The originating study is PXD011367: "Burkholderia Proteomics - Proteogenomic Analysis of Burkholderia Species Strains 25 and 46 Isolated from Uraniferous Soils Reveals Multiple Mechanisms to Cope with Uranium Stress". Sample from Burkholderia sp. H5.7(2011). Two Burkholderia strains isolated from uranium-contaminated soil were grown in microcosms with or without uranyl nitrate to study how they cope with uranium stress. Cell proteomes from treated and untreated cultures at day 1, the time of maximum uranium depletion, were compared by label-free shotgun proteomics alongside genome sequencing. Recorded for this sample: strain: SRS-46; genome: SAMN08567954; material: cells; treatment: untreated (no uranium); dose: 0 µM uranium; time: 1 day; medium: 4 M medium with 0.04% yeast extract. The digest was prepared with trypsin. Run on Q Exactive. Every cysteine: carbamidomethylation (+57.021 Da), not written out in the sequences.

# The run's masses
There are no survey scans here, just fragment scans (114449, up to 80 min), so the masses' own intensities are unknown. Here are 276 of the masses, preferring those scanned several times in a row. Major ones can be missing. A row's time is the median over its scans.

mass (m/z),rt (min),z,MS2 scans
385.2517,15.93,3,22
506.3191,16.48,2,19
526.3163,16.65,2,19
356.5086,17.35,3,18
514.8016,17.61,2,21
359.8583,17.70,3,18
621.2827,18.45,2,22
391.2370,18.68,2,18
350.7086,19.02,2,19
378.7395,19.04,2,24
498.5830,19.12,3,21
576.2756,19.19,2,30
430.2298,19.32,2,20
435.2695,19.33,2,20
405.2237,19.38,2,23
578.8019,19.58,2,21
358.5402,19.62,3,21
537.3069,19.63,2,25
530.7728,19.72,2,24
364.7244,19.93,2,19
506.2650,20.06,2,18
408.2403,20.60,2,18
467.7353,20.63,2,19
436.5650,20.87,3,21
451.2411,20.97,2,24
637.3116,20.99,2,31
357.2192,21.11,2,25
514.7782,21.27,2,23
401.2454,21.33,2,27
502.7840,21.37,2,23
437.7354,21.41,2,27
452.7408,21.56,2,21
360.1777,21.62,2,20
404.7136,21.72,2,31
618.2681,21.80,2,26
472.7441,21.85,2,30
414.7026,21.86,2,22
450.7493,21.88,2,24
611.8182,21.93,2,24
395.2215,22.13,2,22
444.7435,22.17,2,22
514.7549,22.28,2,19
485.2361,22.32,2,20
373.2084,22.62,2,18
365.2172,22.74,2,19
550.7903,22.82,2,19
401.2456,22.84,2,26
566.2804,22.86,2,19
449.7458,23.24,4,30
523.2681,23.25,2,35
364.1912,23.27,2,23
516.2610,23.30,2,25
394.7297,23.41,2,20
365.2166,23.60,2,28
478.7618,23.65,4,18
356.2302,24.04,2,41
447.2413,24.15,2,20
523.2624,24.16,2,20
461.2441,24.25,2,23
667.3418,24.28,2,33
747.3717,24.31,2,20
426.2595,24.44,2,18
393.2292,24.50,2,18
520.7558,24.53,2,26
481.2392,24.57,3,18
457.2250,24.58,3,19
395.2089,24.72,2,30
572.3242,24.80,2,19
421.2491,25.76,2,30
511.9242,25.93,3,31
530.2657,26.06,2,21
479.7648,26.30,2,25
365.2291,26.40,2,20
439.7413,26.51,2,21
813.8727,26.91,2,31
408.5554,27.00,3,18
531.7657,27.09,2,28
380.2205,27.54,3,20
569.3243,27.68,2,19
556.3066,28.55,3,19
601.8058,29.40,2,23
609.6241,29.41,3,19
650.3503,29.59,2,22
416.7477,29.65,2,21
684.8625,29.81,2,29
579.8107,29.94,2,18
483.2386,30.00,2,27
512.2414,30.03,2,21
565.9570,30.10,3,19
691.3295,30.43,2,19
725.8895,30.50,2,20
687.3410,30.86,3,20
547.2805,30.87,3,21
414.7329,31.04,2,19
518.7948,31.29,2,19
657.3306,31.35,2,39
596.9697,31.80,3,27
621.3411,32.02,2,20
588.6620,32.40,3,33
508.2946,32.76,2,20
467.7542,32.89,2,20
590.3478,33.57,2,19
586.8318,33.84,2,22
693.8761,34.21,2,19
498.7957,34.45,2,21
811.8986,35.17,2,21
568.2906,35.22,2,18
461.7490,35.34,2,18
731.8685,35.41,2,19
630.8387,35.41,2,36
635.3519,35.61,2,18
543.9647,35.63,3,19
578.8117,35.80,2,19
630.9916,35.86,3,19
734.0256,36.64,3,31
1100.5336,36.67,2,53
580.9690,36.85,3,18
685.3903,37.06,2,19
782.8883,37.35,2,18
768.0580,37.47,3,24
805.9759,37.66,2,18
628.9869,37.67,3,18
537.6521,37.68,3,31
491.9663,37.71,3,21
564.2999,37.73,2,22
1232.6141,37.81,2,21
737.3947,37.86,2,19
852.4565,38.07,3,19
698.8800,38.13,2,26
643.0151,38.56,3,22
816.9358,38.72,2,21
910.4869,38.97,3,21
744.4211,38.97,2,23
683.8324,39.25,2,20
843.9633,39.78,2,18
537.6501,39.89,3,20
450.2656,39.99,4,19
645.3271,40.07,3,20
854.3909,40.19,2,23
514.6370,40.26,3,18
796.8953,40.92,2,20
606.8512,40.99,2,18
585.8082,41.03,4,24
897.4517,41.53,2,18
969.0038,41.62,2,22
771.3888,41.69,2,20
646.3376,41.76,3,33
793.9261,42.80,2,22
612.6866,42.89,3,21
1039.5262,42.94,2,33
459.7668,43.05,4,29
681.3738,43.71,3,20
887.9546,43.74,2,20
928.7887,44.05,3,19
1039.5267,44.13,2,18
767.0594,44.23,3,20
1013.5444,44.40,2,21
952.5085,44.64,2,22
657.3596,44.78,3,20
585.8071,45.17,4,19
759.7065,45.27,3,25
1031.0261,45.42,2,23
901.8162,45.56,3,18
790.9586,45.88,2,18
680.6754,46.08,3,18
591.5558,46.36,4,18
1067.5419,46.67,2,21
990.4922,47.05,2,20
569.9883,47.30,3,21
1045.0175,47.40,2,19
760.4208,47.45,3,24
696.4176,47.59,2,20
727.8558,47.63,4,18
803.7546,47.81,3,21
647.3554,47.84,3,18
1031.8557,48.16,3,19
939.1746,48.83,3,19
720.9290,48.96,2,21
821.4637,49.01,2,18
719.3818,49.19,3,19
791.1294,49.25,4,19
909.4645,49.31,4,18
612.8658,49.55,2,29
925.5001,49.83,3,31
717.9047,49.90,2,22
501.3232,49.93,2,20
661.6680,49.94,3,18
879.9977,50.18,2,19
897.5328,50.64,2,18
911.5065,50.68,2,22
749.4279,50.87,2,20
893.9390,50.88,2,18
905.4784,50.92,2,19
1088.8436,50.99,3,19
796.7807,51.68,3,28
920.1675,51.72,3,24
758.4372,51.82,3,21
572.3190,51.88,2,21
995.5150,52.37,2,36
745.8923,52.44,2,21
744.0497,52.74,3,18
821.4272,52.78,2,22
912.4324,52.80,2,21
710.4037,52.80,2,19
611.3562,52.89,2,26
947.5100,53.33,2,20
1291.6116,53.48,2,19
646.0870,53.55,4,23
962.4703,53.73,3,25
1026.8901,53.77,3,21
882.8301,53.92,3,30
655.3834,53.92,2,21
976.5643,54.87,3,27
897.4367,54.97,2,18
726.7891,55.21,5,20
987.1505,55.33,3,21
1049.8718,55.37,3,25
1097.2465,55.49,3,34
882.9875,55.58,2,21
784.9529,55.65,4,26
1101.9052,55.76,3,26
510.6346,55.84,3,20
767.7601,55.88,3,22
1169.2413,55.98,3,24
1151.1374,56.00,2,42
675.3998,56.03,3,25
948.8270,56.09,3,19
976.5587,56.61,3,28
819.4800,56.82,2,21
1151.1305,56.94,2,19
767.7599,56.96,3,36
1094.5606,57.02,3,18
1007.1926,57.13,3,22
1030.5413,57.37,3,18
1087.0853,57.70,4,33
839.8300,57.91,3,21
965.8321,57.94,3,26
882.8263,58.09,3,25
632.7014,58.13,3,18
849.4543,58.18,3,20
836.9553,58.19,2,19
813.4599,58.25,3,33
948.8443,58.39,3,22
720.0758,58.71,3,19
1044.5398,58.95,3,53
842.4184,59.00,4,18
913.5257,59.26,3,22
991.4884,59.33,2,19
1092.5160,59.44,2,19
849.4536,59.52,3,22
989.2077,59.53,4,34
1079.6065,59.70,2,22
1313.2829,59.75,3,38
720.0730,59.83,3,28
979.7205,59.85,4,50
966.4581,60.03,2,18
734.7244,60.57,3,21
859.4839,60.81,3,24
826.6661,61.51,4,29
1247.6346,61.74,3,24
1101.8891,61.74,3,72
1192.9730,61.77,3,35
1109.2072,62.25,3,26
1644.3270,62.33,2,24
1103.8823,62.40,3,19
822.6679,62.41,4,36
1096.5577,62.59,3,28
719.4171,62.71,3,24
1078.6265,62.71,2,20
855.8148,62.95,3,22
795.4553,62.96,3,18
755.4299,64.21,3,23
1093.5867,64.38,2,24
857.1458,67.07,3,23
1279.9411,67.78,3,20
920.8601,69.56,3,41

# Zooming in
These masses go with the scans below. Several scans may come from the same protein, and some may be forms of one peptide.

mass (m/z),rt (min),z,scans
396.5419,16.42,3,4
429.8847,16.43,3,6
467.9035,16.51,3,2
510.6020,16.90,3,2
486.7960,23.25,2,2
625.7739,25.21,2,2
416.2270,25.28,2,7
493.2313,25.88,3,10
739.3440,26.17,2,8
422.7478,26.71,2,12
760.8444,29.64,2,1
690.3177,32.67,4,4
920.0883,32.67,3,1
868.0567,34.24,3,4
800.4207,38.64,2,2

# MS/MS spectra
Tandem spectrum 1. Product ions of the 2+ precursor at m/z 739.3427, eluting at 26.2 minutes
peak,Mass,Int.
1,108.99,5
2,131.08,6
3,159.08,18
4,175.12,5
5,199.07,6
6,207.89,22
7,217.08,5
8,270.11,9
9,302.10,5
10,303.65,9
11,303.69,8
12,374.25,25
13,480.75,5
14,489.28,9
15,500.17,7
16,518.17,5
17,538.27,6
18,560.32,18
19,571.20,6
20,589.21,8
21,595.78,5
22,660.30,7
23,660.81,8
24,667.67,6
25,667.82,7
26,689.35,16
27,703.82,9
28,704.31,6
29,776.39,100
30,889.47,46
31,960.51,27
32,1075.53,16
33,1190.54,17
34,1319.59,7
Best match: ASEDDALSEADKAR [secure]
Marked peaks:
776.39 y(7)
889.47 y(8)
960.51 y(9)
374.25 y(3)
560.32 y(5)
159.08 b(2)
1190.54 y(11)
689.35 y(6)
1075.53 y(10)
489.28 y(4)
270.11 b(3)-H2O
703.82 y(13)++
589.21 b(6)
660.81 y(12)++ isotope
1319.59 y(12)
660.30 y(12)++
500.17 b(5)-H2O
571.20 b(6)-H2O
131.08 a(2)
538.27 y(10)++
199.07 SE-H2O internal
175.12 y(1)
518.17 b(5)
480.75 y(9)++
595.78 y(11)++
302.10 DDA internal
217.08 SE internal

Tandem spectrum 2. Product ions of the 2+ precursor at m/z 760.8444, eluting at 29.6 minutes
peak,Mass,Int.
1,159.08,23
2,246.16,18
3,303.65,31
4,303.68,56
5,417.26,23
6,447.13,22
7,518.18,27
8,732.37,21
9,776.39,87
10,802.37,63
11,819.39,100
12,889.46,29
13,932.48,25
Relative to scan 1, the neutral mass is about 43.00 Da heavier. The peaks in common include that scan's b(2) and b(5). Shifted by that mass: scan 1's y(3) to 417.26, y(6) to 732.37, y(7) to 819.39, y(8) to 932.48.
Best match: ASEDDALSEADK(+43.01)AR [probable]
Marked peaks:
819.39 y(7)
802.37 y(7)-NH3
518.18 b(5)
932.48 y(8)
159.08 b(2)
417.26 y(3)
447.13 SEDD internal
732.37 y(6)
246.16 y(2)

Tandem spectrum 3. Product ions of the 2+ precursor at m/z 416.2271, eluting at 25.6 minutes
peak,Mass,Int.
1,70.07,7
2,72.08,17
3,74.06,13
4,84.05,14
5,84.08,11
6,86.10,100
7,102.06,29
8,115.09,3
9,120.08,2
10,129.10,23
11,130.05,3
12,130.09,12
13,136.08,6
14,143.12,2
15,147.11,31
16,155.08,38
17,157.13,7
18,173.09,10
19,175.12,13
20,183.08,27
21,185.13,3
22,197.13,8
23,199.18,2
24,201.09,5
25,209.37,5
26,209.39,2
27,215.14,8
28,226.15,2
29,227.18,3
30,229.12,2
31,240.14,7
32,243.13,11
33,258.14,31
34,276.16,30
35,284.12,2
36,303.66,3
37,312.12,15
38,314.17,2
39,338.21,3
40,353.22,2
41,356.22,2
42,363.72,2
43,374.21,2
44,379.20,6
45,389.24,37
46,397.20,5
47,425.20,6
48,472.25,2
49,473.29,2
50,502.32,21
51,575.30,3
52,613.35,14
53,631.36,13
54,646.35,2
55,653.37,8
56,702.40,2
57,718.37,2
Best match: EAELLEK [secure]
Marked peaks:
86.10 L/I immonium
389.24 y(3)
147.11 y(1)
258.14 y(2)-H2O
276.16 y(2)
102.06 a(1)
183.08 b(2)-H2O
129.10 y(1)-H2O
502.32 y(4)
312.12 b(3)-H2O
84.05 E-H2O immonium
613.35 y(5)-H2O
631.36 y(5)
130.09 y(1)-NH3
84.08 K-NH3 immonium
243.13 EL internal
173.09 a(2)
215.14 EL-CO internal
425.20 b(4)-H2O
201.09 b(2)
227.18 LL internal
702.40 y(6)
314.17 AEL internal
199.18 LL-CO internal

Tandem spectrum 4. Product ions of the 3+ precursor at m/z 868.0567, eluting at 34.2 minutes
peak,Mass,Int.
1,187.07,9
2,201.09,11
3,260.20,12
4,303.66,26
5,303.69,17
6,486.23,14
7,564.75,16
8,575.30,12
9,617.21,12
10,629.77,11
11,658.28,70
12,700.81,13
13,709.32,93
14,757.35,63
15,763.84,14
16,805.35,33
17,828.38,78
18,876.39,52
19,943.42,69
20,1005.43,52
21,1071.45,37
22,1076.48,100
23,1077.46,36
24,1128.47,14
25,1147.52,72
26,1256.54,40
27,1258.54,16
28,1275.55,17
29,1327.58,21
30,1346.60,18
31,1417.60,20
Best match: RDDVGDVADQGQAQAAEADDDAELK [secure]
Marked peaks:
1076.48 y(10)
828.38 b(8)
1147.52 y(11)
658.28 b(6)
943.42 b(9)
757.35 b(7)
876.39 y(8)
1005.43 y(9)
1256.54 b(12)
1071.45 b(10)
805.35 y(7)
1327.58 b(13)
1346.60 y(13)
1275.55 y(12)
564.75 b(11)++
1258.54 y(12)-NH3
1128.47 b(11)
486.23 b(4)
763.84 b(15)++
260.20 y(2)
575.30 y(5)
201.09 AE internal
629.77 y(12)-NH3++
187.07 AD internal

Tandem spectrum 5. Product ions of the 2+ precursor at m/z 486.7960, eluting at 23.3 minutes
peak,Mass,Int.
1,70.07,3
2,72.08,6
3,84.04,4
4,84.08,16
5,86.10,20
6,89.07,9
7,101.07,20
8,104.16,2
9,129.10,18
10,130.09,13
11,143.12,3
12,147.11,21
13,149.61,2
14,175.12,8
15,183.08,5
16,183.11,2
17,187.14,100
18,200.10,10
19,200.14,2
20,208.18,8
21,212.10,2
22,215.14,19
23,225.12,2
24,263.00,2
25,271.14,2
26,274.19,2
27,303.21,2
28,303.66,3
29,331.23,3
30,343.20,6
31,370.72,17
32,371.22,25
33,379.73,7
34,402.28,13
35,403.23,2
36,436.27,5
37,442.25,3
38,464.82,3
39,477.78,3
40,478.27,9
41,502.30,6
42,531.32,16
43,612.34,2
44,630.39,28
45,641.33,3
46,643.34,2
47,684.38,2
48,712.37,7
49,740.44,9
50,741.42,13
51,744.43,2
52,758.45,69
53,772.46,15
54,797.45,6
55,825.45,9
Best match: TIQVEVRK [secure]
Marked peaks:
187.14 a(2)
758.45 y(6)
630.39 y(5)
371.22 y(6)-NH3++
147.11 y(1)
86.10 L/I immonium
101.07 Q immonium
215.14 b(2)
129.10 y(1)-H2O
370.72 y(6)-H2O++
84.08 K-NH3 immonium
531.32 y(4)
130.09 y(1)-NH3
741.42 y(6)-NH3
402.28 y(3)
740.44 y(6)-H2O
379.73 y(6)++
72.08 V immonium
343.20 b(3)
436.27 y(7)++
84.04 E-H2O immonium
303.21 y(2)

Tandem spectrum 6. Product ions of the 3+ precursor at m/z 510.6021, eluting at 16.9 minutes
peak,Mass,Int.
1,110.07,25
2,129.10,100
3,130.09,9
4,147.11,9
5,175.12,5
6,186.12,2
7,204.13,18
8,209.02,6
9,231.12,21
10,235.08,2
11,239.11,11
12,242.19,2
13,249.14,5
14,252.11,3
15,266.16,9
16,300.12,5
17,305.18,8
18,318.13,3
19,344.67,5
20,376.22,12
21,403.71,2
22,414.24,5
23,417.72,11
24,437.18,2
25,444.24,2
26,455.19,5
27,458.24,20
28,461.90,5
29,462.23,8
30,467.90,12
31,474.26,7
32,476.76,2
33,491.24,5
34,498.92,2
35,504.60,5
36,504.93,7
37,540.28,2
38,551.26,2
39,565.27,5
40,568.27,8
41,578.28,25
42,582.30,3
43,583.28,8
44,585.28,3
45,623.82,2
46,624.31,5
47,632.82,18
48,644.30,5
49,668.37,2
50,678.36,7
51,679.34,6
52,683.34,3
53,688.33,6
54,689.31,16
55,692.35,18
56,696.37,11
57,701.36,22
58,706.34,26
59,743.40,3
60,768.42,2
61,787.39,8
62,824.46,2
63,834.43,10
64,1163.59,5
Best match: KHTSEIKQSDATGK [secure]
Marked peaks:
129.10 y(1)-H2O
706.34 y(7)
110.07 H immonium
578.28 y(6)
701.36 y(13)++
204.13 y(2)
632.82 y(12)++
692.35 b(13)++
689.31 y(7)-NH3
467.90 y(13)+++
376.22 y(4)
696.37 b(6)
417.72 y(8)++
239.11 HT internal
834.43 y(8)
147.11 y(1)
266.16 b(2)
130.09 y(1)-NH3
305.18 y(3)
583.28 b(5)
504.93 precursor-NH3+++
474.26 y(9)++
678.36 b(6)-H2O
679.34 b(6)-NH3
688.33 y(7)-H2O
344.67 y(7)-H2O++
491.24 y(5)
565.27 b(5)-H2O
624.31 y(12)-NH3++
249.14 b(2)-NH3
455.19 HTSE internal
300.12 TSE-H2O internal
504.60 precursor-H2O+++
1163.59 y(11)
318.13 TSE internal
683.34 b(13)-H2O++
582.30 y(11)++
242.19 IK internal
186.12 y(2)-H2O
668.37 a(6)
476.76 b(8)++
623.82 y(12)-H2O++
824.46 b(7)

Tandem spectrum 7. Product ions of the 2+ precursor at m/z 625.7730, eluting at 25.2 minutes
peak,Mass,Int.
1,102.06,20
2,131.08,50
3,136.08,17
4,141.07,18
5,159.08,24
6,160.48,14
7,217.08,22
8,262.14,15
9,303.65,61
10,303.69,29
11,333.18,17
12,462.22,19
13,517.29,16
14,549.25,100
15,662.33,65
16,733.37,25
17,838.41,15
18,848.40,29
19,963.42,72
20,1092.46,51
Against scan 1, the neutral mass is about 227.14 Da lighter. The peaks in common include scan 1's b(2). Moved by the same mass: that scan's y(4) to 262.14 (y(2) here), y(5) to 333.18 (y(3) here), y(6) to 462.22 (y(4) here), y(7) to 549.25 (y(5) here), y(8) to 662.33 (y(6) here).
Best match: ASEDDALSEADK [secure]
Marked peaks:
549.25 y(5)
963.42 y(9)
662.33 y(6)
1092.46 y(10)
131.08 a(2)
848.40 y(8)
733.37 y(7)
159.08 b(2)
217.08 SE internal
102.06 E immonium
462.22 y(4)
141.07 b(2)-H2O
333.18 y(3)
262.14 y(2)

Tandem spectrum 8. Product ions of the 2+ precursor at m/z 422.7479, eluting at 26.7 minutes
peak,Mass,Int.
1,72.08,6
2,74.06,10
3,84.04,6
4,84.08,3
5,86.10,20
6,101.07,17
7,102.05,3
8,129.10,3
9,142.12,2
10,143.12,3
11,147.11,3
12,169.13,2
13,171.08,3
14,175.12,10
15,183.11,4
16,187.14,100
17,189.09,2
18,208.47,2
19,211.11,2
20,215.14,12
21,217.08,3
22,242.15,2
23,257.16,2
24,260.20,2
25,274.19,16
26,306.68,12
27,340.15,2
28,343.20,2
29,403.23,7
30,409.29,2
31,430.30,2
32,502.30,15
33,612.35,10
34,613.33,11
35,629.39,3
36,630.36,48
Against scan 5, this peptide measures about 128.10 Da lighter. The peaks in common include that scan's b(2) and b(3). Moved by the same mass: that scan's y(2) to 175.12 (y(1) here), y(3) to 274.19 (y(2) here), y(4) to 403.23 (y(3) here), y(5) to 502.30 (y(4) here), y(6) to 630.36 (y(5) here).
Best match: TIQVEVR [secure]
Marked peaks:
187.14 a(2)
630.36 y(5)
86.10 L/I immonium
101.07 Q immonium
274.19 y(2)
502.30 y(4)
215.14 b(2)
306.68 y(5)-H2O++
613.33 y(5)-NH3
612.35 y(5)-H2O
175.12 y(1)
74.06 a(1)
403.23 y(3)
84.04 E-H2O immonium
72.08 V immonium
102.05 E immonium
343.20 b(3)
257.16 y(2)-NH3
242.15 IQ internal

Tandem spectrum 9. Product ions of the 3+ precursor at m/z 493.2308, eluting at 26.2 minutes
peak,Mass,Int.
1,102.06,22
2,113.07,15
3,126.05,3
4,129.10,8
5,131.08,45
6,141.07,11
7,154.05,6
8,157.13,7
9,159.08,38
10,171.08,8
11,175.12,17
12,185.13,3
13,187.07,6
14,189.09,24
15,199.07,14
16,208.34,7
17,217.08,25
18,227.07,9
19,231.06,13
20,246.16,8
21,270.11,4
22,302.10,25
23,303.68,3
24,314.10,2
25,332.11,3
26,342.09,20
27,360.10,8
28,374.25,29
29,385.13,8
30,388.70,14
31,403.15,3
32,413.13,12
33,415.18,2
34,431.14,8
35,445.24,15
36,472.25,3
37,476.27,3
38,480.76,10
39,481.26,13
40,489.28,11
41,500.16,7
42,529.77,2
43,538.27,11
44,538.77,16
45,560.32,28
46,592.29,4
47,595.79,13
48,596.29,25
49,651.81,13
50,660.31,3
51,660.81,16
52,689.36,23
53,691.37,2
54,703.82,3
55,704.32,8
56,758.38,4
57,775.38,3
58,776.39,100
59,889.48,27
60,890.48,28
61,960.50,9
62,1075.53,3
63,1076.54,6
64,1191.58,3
Same neutral mass as scan 1, in a different charge state and at about the same time. The peaks in common include scan 1's y(8), y(9), y(9)++, y(10), y(10)++, y(11)++, y(12)++ and y(13)++.
Best match: ASEDDALSEADKAR [secure]
Marked peaks:
776.39 y(7)
131.08 a(2)
159.08 b(2)
374.25 y(3)
560.32 y(5)
890.48 y(8) isotope
889.48 y(8)
302.10 DDA internal
217.08 SE internal
189.09 SE-CO internal
689.36 y(6)
102.06 E immonium
342.09 EDD-H2O internal
175.12 y(1)
445.24 y(8)++
388.70 y(7)++
199.07 SE-H2O internal
595.79 y(11)++
231.06 DD internal
141.07 b(2)-H2O
489.28 y(4)
538.27 y(10)++
480.76 y(9)++
960.50 y(9)
246.16 y(2)
385.13 b(4)-H2O
360.10 EDD internal
431.14 EDDA internal
500.16 b(5)-H2O
157.13 AL-CO internal
187.07 DA internal
270.11 b(3)-H2O
758.38 y(7)-H2O
332.11 SED internal
660.31 y(12)++
1075.53 y(10)
403.15 b(4)
703.82 y(13)++
472.25 y(4)-NH3
185.13 AL internal
415.18 DDAL internal
314.10 SED-H2O internal

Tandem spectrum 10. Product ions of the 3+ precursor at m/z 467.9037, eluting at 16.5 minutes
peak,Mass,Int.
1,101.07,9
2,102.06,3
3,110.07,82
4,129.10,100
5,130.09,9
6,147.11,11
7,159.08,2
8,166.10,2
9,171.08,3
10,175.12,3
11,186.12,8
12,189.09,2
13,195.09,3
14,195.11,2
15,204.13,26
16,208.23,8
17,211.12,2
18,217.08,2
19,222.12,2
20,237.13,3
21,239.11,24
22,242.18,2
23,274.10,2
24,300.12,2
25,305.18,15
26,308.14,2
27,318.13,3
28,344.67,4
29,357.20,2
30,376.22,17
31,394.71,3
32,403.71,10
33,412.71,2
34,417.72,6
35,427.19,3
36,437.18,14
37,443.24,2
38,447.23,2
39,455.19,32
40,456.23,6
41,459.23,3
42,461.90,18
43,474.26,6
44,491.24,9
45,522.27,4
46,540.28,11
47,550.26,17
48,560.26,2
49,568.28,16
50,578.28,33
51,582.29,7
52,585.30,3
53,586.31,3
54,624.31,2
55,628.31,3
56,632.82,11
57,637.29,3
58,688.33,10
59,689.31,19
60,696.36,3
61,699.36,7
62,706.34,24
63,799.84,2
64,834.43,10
Against scan 6, the neutral mass is about 128.10 Da lighter. Recurring here: scan 6's y(5), y(6), y(7), y(8), y(8)++, y(9)++, y(11)++ and y(12)++. Moved by the same mass, divided by the ion's charge: that scan's b(5) to 455.19 (b(4) here), b(6) to 568.28 (b(5) here), b(7) to 696.36 (b(6) here), b(8)++ to 412.71 (b(7)++ here), b(13)++ to 628.31 (b(12)++ here).
Best match: HTSEIKQSDATGK [secure]
Marked peaks:
129.10 y(1)-H2O
110.07 H immonium
578.28 y(6)
455.19 b(4)
204.13 y(2)
239.11 b(2)
706.34 y(7)
689.31 y(7)-NH3
461.90 precursor-H2O+++
376.22 y(4)
550.26 b(5)-H2O
568.28 b(5)
305.18 y(3)
437.18 b(4)-H2O
632.82 y(12)++
540.28 a(5)
147.11 y(1)
403.71 b(7)-H2O++
688.33 y(7)-H2O
834.43 y(8)
130.09 y(1)-NH3
101.07 Q immonium
491.24 y(5)
186.12 y(2)-H2O
582.29 y(11)++
456.23 b(8)++
417.72 y(8)++
474.26 y(9)++
344.67 y(7)-H2O++
427.19 a(4)
171.08 TS-H2O internal
628.31 b(12)++
102.06 E immonium
318.13 TSE internal
696.36 b(6)
412.71 b(7)++
217.08 SE internal
211.12 a(2)
624.31 y(12)-NH3++
560.26 y(6)-H2O
447.23 b(8)-H2O++
274.10 SDA internal
308.14 b(3)-H2O
159.08 TG internal
242.18 IK internal
189.09 TS internal

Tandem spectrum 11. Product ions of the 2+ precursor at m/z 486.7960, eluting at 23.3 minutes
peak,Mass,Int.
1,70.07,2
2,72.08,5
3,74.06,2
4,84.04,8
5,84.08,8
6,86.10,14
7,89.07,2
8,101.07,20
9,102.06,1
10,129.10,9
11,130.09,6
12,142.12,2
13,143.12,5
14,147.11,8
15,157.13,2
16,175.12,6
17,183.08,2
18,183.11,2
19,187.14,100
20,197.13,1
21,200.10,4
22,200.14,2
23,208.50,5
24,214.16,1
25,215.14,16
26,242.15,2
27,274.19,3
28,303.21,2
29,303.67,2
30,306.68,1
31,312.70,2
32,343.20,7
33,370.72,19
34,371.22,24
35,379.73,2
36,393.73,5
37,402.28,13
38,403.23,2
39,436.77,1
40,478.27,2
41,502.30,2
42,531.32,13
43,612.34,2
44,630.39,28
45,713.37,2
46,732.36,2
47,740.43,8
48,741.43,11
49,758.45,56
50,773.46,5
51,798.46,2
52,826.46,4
The same precursor as scan 5 and at about the same time. Shared peaks include scan 5's b(3), y(1), y(2), y(3), y(4), y(5), y(6) and y(6)++.
Best match: TIQVEVRK [secure]
Marked peaks:
187.14 a(2)
758.45 y(6)
630.39 y(5)
371.22 y(6)-NH3++
101.07 Q immonium
370.72 y(6)-H2O++
215.14 b(2)
86.10 L/I immonium
531.32 y(4)
402.28 y(3)
741.43 y(6)-NH3
129.10 y(1)-H2O
84.08 K-NH3 immonium
740.43 y(6)-H2O
84.04 E-H2O immonium
147.11 y(1)
343.20 b(3)
130.09 y(1)-NH3
72.08 V immonium
242.15 IQ internal
303.21 y(2)
74.06 a(1)
379.73 y(6)++
102.06 E immonium
214.16 IQ-CO internal
197.13 b(2)-H2O

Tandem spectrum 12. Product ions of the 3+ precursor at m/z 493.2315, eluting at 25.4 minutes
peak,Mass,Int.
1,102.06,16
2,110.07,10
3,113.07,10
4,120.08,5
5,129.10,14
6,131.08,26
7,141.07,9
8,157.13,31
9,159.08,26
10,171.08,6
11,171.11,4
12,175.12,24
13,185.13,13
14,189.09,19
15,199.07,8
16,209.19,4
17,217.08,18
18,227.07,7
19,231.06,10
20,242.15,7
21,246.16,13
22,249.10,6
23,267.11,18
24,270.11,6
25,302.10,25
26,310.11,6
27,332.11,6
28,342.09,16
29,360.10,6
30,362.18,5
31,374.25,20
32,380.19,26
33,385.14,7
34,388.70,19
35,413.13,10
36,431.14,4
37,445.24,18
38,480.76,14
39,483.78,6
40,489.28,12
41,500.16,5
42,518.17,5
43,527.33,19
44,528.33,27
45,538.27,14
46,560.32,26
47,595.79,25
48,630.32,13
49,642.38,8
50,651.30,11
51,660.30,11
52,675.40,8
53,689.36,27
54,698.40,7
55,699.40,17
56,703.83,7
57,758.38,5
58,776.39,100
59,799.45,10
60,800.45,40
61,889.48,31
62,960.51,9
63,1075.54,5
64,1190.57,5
Same neutral mass as scan 1, in a different charge state. Recurring here: that scan's y(8), y(9), y(9)++, y(10), y(10)++, y(11)++, y(12)++ and y(13)++.
Best match: ASEDDALSEADKAR [secure]
Marked peaks:
776.39 y(7)
157.13 AL-CO internal
889.48 y(8)
689.36 y(6)
131.08 a(2)
159.08 b(2)
560.32 y(5)
302.10 DDA internal
595.79 y(11)++
175.12 y(1)
374.25 y(3)
388.70 y(7)++
189.09 SE-CO internal
217.08 SE internal
445.24 y(8)++
342.09 EDD-H2O internal
102.06 E immonium
480.76 y(9)++
538.27 y(10)++
246.16 y(2)
185.13 AL internal
489.28 y(4)
660.30 y(12)++
651.30 y(12)-H2O++
231.06 DD internal
141.07 b(2)-H2O
960.51 y(9)
199.07 SE-H2O internal
385.14 b(4)-H2O
703.83 y(13)++
360.10 EDD internal
270.11 b(3)-H2O
332.11 SED internal
758.38 y(7)-H2O
500.16 b(5)-H2O
518.17 b(5)
1190.57 y(11)
1075.54 y(10)
431.14 EDDA internal

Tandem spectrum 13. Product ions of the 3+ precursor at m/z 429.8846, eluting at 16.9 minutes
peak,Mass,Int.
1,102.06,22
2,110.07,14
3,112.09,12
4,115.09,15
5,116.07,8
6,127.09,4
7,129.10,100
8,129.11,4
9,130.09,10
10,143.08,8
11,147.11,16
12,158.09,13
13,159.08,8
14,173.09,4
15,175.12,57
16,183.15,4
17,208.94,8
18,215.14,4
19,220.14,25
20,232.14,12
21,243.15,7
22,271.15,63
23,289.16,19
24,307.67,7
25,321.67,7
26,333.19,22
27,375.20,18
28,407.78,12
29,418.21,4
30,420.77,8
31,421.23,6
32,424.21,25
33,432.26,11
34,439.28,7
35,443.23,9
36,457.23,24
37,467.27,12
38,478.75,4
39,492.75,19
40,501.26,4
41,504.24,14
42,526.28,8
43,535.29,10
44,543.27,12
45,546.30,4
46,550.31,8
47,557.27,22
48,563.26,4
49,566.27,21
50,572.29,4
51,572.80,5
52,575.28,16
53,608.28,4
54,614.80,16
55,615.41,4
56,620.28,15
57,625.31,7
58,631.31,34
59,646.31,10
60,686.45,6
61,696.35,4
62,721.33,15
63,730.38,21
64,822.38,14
Best match: RAREEAAEAER [secure]
Marked peaks:
175.12 y(1)
424.21 precursor-NH3+++
457.23 b(8)++
102.06 E immonium
557.27 b(10)++
566.27 y(10)++
492.75 b(9)++
375.20 y(3)
575.28 y(5)
504.24 y(4)
158.09 y(1)-NH3
112.09 R-NH3 immonium
646.31 y(6)
625.31 b(5)-NH3
321.67 b(5)++
696.35 b(6)-NH3
129.11 a(1)

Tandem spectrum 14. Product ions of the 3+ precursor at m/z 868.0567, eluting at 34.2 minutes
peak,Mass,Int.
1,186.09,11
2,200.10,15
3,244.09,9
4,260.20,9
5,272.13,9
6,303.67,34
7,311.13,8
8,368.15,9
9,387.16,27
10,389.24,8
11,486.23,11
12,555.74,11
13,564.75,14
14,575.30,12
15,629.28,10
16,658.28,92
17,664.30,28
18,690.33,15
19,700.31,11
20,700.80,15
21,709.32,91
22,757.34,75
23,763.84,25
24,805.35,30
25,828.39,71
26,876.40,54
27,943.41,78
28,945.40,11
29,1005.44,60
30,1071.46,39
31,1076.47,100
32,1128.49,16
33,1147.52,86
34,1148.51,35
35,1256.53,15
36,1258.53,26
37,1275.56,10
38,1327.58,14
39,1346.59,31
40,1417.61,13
The same precursor as scan 4 and at about the same time. Recurring here: scan 4's y(5), y(7), y(8), y(9), y(10), y(11), y(12) and y(13).
Best match: RDDVGDVADQGQAQAAEADDDAELK [secure]
Marked peaks:
1076.47 y(10)
658.28 b(6)
1147.52 y(11)
943.41 b(9)
757.34 b(7)
828.39 b(8)
1005.44 y(9)
876.40 y(8)
1071.46 b(10)
1346.59 y(13)
805.35 y(7)
664.30 b(13)++
387.16 b(3)
1258.53 y(12)-NH3
763.84 b(15)++
1128.49 b(11)
690.33 y(6)
200.10 QA internal
1256.53 b(12)
564.75 b(11)++
1327.58 b(13)
575.30 y(5)
555.74 b(11)-H2O++
186.09 QG internal
486.23 b(4)
629.28 y(12)-H2O++
1275.56 y(12)
272.13 b(5)++
244.09 DQ internal
260.20 y(2)
389.24 y(3)

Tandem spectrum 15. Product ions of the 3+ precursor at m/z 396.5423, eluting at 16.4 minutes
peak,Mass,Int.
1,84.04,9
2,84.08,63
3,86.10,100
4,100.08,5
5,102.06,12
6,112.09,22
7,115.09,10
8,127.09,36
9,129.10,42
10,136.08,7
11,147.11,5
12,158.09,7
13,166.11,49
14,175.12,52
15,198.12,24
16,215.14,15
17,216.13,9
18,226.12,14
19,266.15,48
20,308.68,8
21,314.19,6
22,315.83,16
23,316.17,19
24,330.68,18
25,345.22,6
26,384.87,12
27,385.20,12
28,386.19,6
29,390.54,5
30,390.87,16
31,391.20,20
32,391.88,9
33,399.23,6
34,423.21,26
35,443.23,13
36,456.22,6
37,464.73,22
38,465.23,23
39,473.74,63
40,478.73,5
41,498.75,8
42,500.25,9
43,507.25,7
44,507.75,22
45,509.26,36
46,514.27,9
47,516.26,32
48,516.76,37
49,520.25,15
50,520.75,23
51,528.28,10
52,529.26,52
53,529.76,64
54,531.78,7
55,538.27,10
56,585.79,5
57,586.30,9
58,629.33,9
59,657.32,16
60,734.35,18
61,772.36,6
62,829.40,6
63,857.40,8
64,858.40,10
Best match: LEREEAERR [secure]
Marked peaks:
86.10 L/I immonium
529.76 y(8)-NH3++ isotope
529.26 y(8)-NH3++
175.12 y(1)
166.11 y(2)++
266.15 y(4)++
465.23 y(7)-NH3++ isotope
112.09 R-NH3 immonium
464.73 y(7)-NH3++
391.20 precursor-NH3+++ isotope
330.68 y(5)++
657.32 b(5)
315.83 y(7)+++
390.87 precursor-NH3+++
215.14 a(2)
443.23 y(3)-NH3
102.06 E immonium
528.28 b(4)
629.33 a(5)
514.27 y(4)-NH3
84.04 E-H2O immonium
857.40 b(7)
507.25 b(8)++
158.09 y(1)-NH3
829.40 a(7)
772.36 y(6)-NH3
386.19 y(6)-H2O++
314.19 y(2)-NH3
399.23 b(3)
390.54 precursor-H2O+++

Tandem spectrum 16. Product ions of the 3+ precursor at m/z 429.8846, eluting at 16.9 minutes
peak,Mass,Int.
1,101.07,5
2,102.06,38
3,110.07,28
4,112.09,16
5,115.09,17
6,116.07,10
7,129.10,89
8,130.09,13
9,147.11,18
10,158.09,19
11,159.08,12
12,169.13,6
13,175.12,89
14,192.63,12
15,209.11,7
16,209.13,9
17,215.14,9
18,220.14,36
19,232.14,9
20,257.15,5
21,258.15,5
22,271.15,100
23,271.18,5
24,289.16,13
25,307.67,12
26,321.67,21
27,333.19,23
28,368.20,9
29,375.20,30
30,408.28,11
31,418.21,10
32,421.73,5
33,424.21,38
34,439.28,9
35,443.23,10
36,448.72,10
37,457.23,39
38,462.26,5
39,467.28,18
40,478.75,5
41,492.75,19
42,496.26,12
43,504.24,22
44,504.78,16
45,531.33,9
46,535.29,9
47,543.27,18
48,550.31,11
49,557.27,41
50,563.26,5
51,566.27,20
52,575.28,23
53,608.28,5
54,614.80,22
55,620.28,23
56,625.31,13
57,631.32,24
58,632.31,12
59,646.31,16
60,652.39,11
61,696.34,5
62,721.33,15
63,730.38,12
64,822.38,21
Same precursor as scan 13 and at about the same time. The peaks in common include scan 13's b(9)++, b(10)++, y(1), y(3), y(4), y(5), y(6) and y(10)++.
Best match: RAREEAAEAER [secure]
Marked peaks:
175.12 y(1)
557.27 b(10)++
457.23 b(8)++
424.21 precursor-NH3+++
102.06 E immonium
375.20 y(3)
575.28 y(5)
504.24 y(4)
321.67 b(5)++
566.27 y(10)++
492.75 b(9)++
158.09 y(1)-NH3
112.09 R-NH3 immonium
646.31 y(6)
625.31 b(5)-NH3
496.26 b(4)-NH3
192.63 b(3)++
448.72 b(8)-NH3++
257.15 b(4)++

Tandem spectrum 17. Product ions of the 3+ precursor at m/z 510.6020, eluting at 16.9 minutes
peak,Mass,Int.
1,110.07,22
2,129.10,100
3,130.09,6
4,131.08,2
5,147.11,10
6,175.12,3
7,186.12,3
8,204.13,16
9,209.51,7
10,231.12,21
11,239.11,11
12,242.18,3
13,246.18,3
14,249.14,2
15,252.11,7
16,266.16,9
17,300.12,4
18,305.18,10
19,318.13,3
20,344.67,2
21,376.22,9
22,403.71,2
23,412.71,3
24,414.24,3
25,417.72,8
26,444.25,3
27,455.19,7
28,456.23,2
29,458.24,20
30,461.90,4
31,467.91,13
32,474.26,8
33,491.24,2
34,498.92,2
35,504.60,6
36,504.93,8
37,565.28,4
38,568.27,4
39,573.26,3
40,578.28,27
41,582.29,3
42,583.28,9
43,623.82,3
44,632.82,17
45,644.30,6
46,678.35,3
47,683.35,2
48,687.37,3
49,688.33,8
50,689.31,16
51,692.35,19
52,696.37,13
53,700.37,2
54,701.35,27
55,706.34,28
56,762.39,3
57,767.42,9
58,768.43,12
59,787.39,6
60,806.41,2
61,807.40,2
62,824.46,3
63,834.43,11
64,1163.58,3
The same precursor as scan 6 and at about the same time. Recurring here: scan 6's y(8), y(8)++, y(9)++, y(11), y(11)++, y(12)++, y(13)++ and y(13)+++.
Best match: KHTSEIKQSDATGK [secure]
Marked peaks:
129.10 y(1)-H2O
706.34 y(7)
701.35 y(13)++
578.28 y(6)
110.07 H immonium
692.35 b(13)++
632.82 y(12)++
204.13 y(2)
689.31 y(7)-NH3
467.91 y(13)+++
696.37 b(6)
239.11 HT internal
834.43 y(8)
305.18 y(3)
147.11 y(1)
583.28 b(5)
376.22 y(4)
266.16 b(2)
474.26 y(9)++
688.33 y(7)-H2O
417.72 y(8)++
504.93 precursor-NH3+++
455.19 HTSE internal
504.60 precursor-H2O+++
130.09 y(1)-NH3
565.28 b(5)-H2O
300.12 TSE-H2O internal
1163.58 y(11)
318.13 TSE internal
824.46 b(7)
186.12 y(2)-H2O
623.82 y(12)-H2O++
242.18 IK internal
582.29 y(11)++
678.35 b(6)-H2O
683.35 b(13)-H2O++
344.67 y(7)-H2O++
249.14 b(2)-NH3
491.24 y(5)

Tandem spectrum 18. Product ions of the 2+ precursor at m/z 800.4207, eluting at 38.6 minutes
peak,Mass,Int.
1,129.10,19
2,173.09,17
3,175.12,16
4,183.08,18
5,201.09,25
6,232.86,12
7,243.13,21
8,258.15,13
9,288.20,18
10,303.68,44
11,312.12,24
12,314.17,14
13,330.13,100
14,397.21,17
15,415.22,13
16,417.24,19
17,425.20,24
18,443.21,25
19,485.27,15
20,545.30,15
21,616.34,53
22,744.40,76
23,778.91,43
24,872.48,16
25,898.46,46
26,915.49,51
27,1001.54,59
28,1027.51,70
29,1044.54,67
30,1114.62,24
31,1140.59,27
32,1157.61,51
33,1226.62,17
Against scan 3, this peptide measures about 768.39 Da heavier. Recurring here: that scan's b(2). Moved by the same mass: that scan's y(1) to 915.49 (y(7) here), y(2) to 1044.54 (y(8) here), y(3) to 1157.61 (y(9) here).
Best match: EAELLEK(+43.01)QAQELR [probable]
Marked peaks:
330.13 b(3)
744.40 y(6)
1027.51 y(8)-NH3
1044.54 y(8)
616.34 y(5)
915.49 y(7)
1157.61 y(9)
898.46 y(7)-NH3
1140.59 y(9)-NH3
443.21 b(4)
201.09 b(2)
425.20 b(4)-H2O
312.12 b(3)-H2O
243.13 EL internal
417.24 y(3)
183.08 b(2)-H2O
288.20 y(2)
173.09 a(2)
175.12 y(1)
545.30 y(4)
314.17 AEL internal
415.22 a(4)

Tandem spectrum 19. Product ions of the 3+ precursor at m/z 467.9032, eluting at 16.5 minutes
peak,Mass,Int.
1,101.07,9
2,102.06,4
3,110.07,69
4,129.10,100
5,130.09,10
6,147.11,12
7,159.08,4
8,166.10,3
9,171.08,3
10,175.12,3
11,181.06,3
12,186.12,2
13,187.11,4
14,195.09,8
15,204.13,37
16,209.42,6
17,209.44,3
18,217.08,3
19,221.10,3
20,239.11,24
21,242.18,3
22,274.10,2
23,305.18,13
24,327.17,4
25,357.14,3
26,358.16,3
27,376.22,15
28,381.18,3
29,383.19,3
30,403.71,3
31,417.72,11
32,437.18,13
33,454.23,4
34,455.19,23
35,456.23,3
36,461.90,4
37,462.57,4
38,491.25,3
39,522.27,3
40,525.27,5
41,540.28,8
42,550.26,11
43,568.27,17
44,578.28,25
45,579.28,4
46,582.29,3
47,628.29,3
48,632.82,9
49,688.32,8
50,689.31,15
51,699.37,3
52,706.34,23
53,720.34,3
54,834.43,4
Same precursor as scan 10 and at about the same time. The peaks in common include scan 10's y(4), y(5), y(6), y(7), y(8), y(8)++, y(11)++ and y(12)++.
Best match: HTSEIKQSDATGK [secure]
Marked peaks:
129.10 y(1)-H2O
110.07 H immonium
204.13 y(2)
578.28 y(6)
239.11 b(2)
455.19 b(4)
706.34 y(7)
568.27 b(5)
376.22 y(4)
689.31 y(7)-NH3
437.18 b(4)-H2O
305.18 y(3)
147.11 y(1)
550.26 b(5)-H2O
417.72 y(8)++
130.09 y(1)-NH3
101.07 Q immonium
632.82 y(12)++
688.32 y(7)-H2O
540.28 a(5)
159.08 TG internal
102.06 E immonium
834.43 y(8)
461.90 precursor-H2O+++
187.11 y(2)-NH3
217.08 SE internal
221.10 b(2)-H2O
582.29 y(11)++
491.25 y(5)
403.71 b(7)-H2O++
456.23 b(8)++
628.29 b(12)++
242.18 IK internal
186.12 y(2)-H2O
274.10 SDA internal

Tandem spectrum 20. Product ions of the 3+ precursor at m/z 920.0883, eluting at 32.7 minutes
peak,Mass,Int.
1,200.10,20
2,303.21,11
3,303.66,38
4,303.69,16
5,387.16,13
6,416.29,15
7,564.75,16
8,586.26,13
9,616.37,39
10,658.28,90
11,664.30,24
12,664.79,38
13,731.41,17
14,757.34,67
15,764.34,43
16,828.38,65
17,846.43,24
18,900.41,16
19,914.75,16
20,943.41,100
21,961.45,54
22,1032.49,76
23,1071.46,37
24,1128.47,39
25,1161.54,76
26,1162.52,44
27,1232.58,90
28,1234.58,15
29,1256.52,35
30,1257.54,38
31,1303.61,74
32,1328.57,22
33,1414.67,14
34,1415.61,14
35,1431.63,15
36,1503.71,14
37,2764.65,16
Against scan 4, the neutral mass is about 156.09 Da heavier. Recurring here: scan 4's b(6), b(7), b(8), b(9), b(10), b(11) and b(11)++. Shifted by that mass: that scan's y(2) to 416.29 (y(3) here), y(5) to 731.41 (y(6) here), y(7) to 961.45 (y(8) here), y(8) to 1032.49 (y(9) here), y(9) to 1161.54 (y(10) here).
Best match: RDDVGDVADQGQAQAAEADDDAELKR [secure]
Marked peaks:
943.41 b(9)
658.28 b(6)
1232.58 y(11)
1161.54 y(10)
1032.49 y(9)
1303.61 y(12)
757.34 b(7)
828.38 b(8)
961.45 y(8)
616.37 y(5)
1128.47 b(11)
1071.46 b(10)
846.43 y(7)
664.30 b(13)++
200.10 QA internal
731.41 y(6)
564.75 b(11)++
416.29 y(3)
387.16 b(3)
303.21 y(2)

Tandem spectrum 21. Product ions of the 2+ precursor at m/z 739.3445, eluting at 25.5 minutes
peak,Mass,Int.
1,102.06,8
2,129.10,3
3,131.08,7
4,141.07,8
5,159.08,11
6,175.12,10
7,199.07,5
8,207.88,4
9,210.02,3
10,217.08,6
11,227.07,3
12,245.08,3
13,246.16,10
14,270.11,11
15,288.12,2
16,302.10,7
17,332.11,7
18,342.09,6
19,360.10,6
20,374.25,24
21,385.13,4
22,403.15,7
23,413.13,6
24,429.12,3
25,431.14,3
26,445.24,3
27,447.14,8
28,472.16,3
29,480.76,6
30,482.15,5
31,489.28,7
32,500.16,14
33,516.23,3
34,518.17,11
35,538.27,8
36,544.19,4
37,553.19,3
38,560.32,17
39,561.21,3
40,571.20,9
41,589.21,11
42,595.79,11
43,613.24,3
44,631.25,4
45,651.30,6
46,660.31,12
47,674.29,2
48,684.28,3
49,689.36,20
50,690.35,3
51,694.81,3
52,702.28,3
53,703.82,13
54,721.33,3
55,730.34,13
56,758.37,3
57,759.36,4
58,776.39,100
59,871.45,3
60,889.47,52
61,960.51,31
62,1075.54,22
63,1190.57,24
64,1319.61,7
The same neutral mass as scan 12, at another charge and at about the same time. Shared peaks include that scan's y(9), y(9)++, y(10), y(10)++, y(11), y(11)++, y(12)++ and y(13)++.
Best match: ASEDDALSEADKAR [secure]
Marked peaks:
776.39 y(7)
889.47 y(8)
960.51 y(9)
374.25 y(3)
1190.57 y(11)
1075.54 y(10)
689.36 y(6)
560.32 y(5)
500.16 b(5)-H2O
703.82 y(13)++
730.34 precursor-H2O++
660.31 y(12)++
159.08 b(2)
270.11 b(3)-H2O
518.17 b(5)
595.79 y(11)++
589.21 b(6)
175.12 y(1)
246.16 y(2)
571.20 b(6)-H2O
538.27 y(10)++
102.06 E immonium
141.07 b(2)-H2O
447.14 SEDD internal
403.15 b(4)
302.10 DDA internal
489.28 y(4)
131.08 a(2)
1319.61 y(12)
332.11 SED internal
217.08 SE internal
651.30 y(12)-H2O++
342.09 EDD-H2O internal
480.76 y(9)++
360.10 EDD internal
199.07 SE-H2O internal
759.36 y(7)-NH3
385.13 b(4)-H2O
431.14 EDDA internal
245.08 ED internal
694.81 y(13)-H2O++
227.07 ED-H2O internal
561.21 a(6)
445.24 y(8)++
288.12 b(3)

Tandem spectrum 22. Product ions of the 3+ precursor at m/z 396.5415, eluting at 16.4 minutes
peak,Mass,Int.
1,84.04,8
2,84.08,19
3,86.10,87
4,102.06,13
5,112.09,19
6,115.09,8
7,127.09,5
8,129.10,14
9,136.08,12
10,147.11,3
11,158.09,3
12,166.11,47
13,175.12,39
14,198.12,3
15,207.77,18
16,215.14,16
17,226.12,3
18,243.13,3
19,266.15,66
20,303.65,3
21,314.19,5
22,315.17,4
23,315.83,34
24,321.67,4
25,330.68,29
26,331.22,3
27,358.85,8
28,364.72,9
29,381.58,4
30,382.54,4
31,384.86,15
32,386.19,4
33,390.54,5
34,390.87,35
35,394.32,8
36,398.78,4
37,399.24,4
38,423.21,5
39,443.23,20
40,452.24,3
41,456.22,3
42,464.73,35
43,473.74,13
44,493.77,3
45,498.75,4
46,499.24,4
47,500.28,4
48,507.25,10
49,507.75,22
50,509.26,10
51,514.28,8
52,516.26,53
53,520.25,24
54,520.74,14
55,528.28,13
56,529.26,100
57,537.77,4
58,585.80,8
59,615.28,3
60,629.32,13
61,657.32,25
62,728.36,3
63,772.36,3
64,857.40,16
The same precursor as scan 15 and at about the same time. Shared peaks include scan 15's b(5), b(7), b(8)++, y(1), y(2)++, y(4)++, y(5)++ and y(7)+++.
Best match: LEREEAERR [secure]
Marked peaks:
529.26 y(8)-NH3++
86.10 L/I immonium
266.15 y(4)++
166.11 y(2)++
175.12 y(1)
390.87 precursor-NH3+++
464.73 y(7)-NH3++
315.83 y(7)+++
330.68 y(5)++
657.32 b(5)
443.23 y(3)-NH3
112.09 R-NH3 immonium
857.40 b(7)
215.14 a(2)
629.32 a(5)
102.06 E immonium
528.28 b(4)
507.25 b(8)++
84.04 E-H2O immonium
514.28 y(4)-NH3
358.85 y(8)+++
314.19 y(2)-NH3
390.54 precursor-H2O+++
537.77 y(8)++
498.75 b(8)-NH3++
321.67 y(5)-H2O++
386.19 y(6)-H2O++
399.24 b(3)
500.28 a(4)
243.13 b(2)
728.36 b(6)
158.09 y(1)-NH3
772.36 y(6)-NH3
331.22 y(2)

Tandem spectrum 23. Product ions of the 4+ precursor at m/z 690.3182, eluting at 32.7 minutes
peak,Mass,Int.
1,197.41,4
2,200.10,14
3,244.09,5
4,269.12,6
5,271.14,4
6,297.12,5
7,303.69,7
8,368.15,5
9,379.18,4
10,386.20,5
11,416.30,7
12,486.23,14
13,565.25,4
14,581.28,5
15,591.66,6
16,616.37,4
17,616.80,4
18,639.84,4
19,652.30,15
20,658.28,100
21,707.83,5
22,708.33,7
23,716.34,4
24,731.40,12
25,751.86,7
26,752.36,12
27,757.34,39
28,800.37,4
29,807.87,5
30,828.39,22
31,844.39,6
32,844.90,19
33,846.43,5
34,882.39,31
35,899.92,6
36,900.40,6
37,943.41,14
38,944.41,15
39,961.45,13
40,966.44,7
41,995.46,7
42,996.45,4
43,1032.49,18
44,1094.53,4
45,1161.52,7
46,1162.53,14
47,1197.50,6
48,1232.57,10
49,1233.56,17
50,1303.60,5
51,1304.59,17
Same neutral mass as scan 20, at another charge and at about the same time. Shared peaks include that scan's y(5), y(6), y(7), y(8), y(9), y(10), y(11) and y(12).
Best match: RDDVGDVADQGQAQAAEADDDAELKR [secure]
Marked peaks:
658.28 b(6)
757.34 b(7)
828.39 b(8)
1032.49 y(9)
944.41 b(9) isotope
652.30 y(12)++
200.10 QA internal
486.23 b(4)
943.41 b(9)
961.45 y(8)
731.40 y(6)
752.36 y(14)++ isotope
1232.57 y(11)
416.30 y(3)
708.33 y(13)-NH3++ isotope
751.86 y(14)++
1161.52 y(10)
899.92 y(17)-NH3++
844.39 y(16)++
244.09 DQ internal
1303.60 y(12)
846.43 y(7)
581.28 y(10)++
707.83 y(13)-NH3++
616.37 y(5)
616.80 y(11)++
271.14 AQA internal
716.34 y(13)++
379.18 b(7)++

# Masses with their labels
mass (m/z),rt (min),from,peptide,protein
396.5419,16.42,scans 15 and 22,LEREEAERR,infB
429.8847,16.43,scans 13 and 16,RAREEAAEAER,infB
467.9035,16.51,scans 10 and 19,HTSEIKQSDATGK,infB
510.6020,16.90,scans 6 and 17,KHTSEIKQSDATGK,infB
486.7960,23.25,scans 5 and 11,TIQVEVRK,infB
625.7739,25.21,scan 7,ASEDDALSEADK,infB
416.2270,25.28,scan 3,EAELLEK,infB
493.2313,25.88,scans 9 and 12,ASEDDALSEADKAR,infB
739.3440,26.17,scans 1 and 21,ASEDDALSEADKAR,infB
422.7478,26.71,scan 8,TIQVEVR,infB
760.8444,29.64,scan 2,ASEDDALSEADK(+43.01)AR,infB
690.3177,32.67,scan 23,RDDVGDVADQGQAQAAEADDDAELKR,infB
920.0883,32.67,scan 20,RDDVGDVADQGQAQAAEADDDAELKR,infB
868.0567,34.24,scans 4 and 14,RDDVGDVADQGQAQAAEADDDAELK,infB
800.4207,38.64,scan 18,EAELLEK(+43.01)QAQELR,infB

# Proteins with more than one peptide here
- Scans 1, 2, 3, 4, 5, 6, 7, 8, 9, 10, 11, 12, 13, 14, 15, 16, 17, 18, 19, 20, 21, 22 and 23: 12 peptides of Translation initiation factor IF-2 (infB, A0A102JV47, Burkholderia ubonensis). These scans cover residues 32-45, 69-82, 85-92, 99-124, 132-144 and 150-168 of its 968 residues.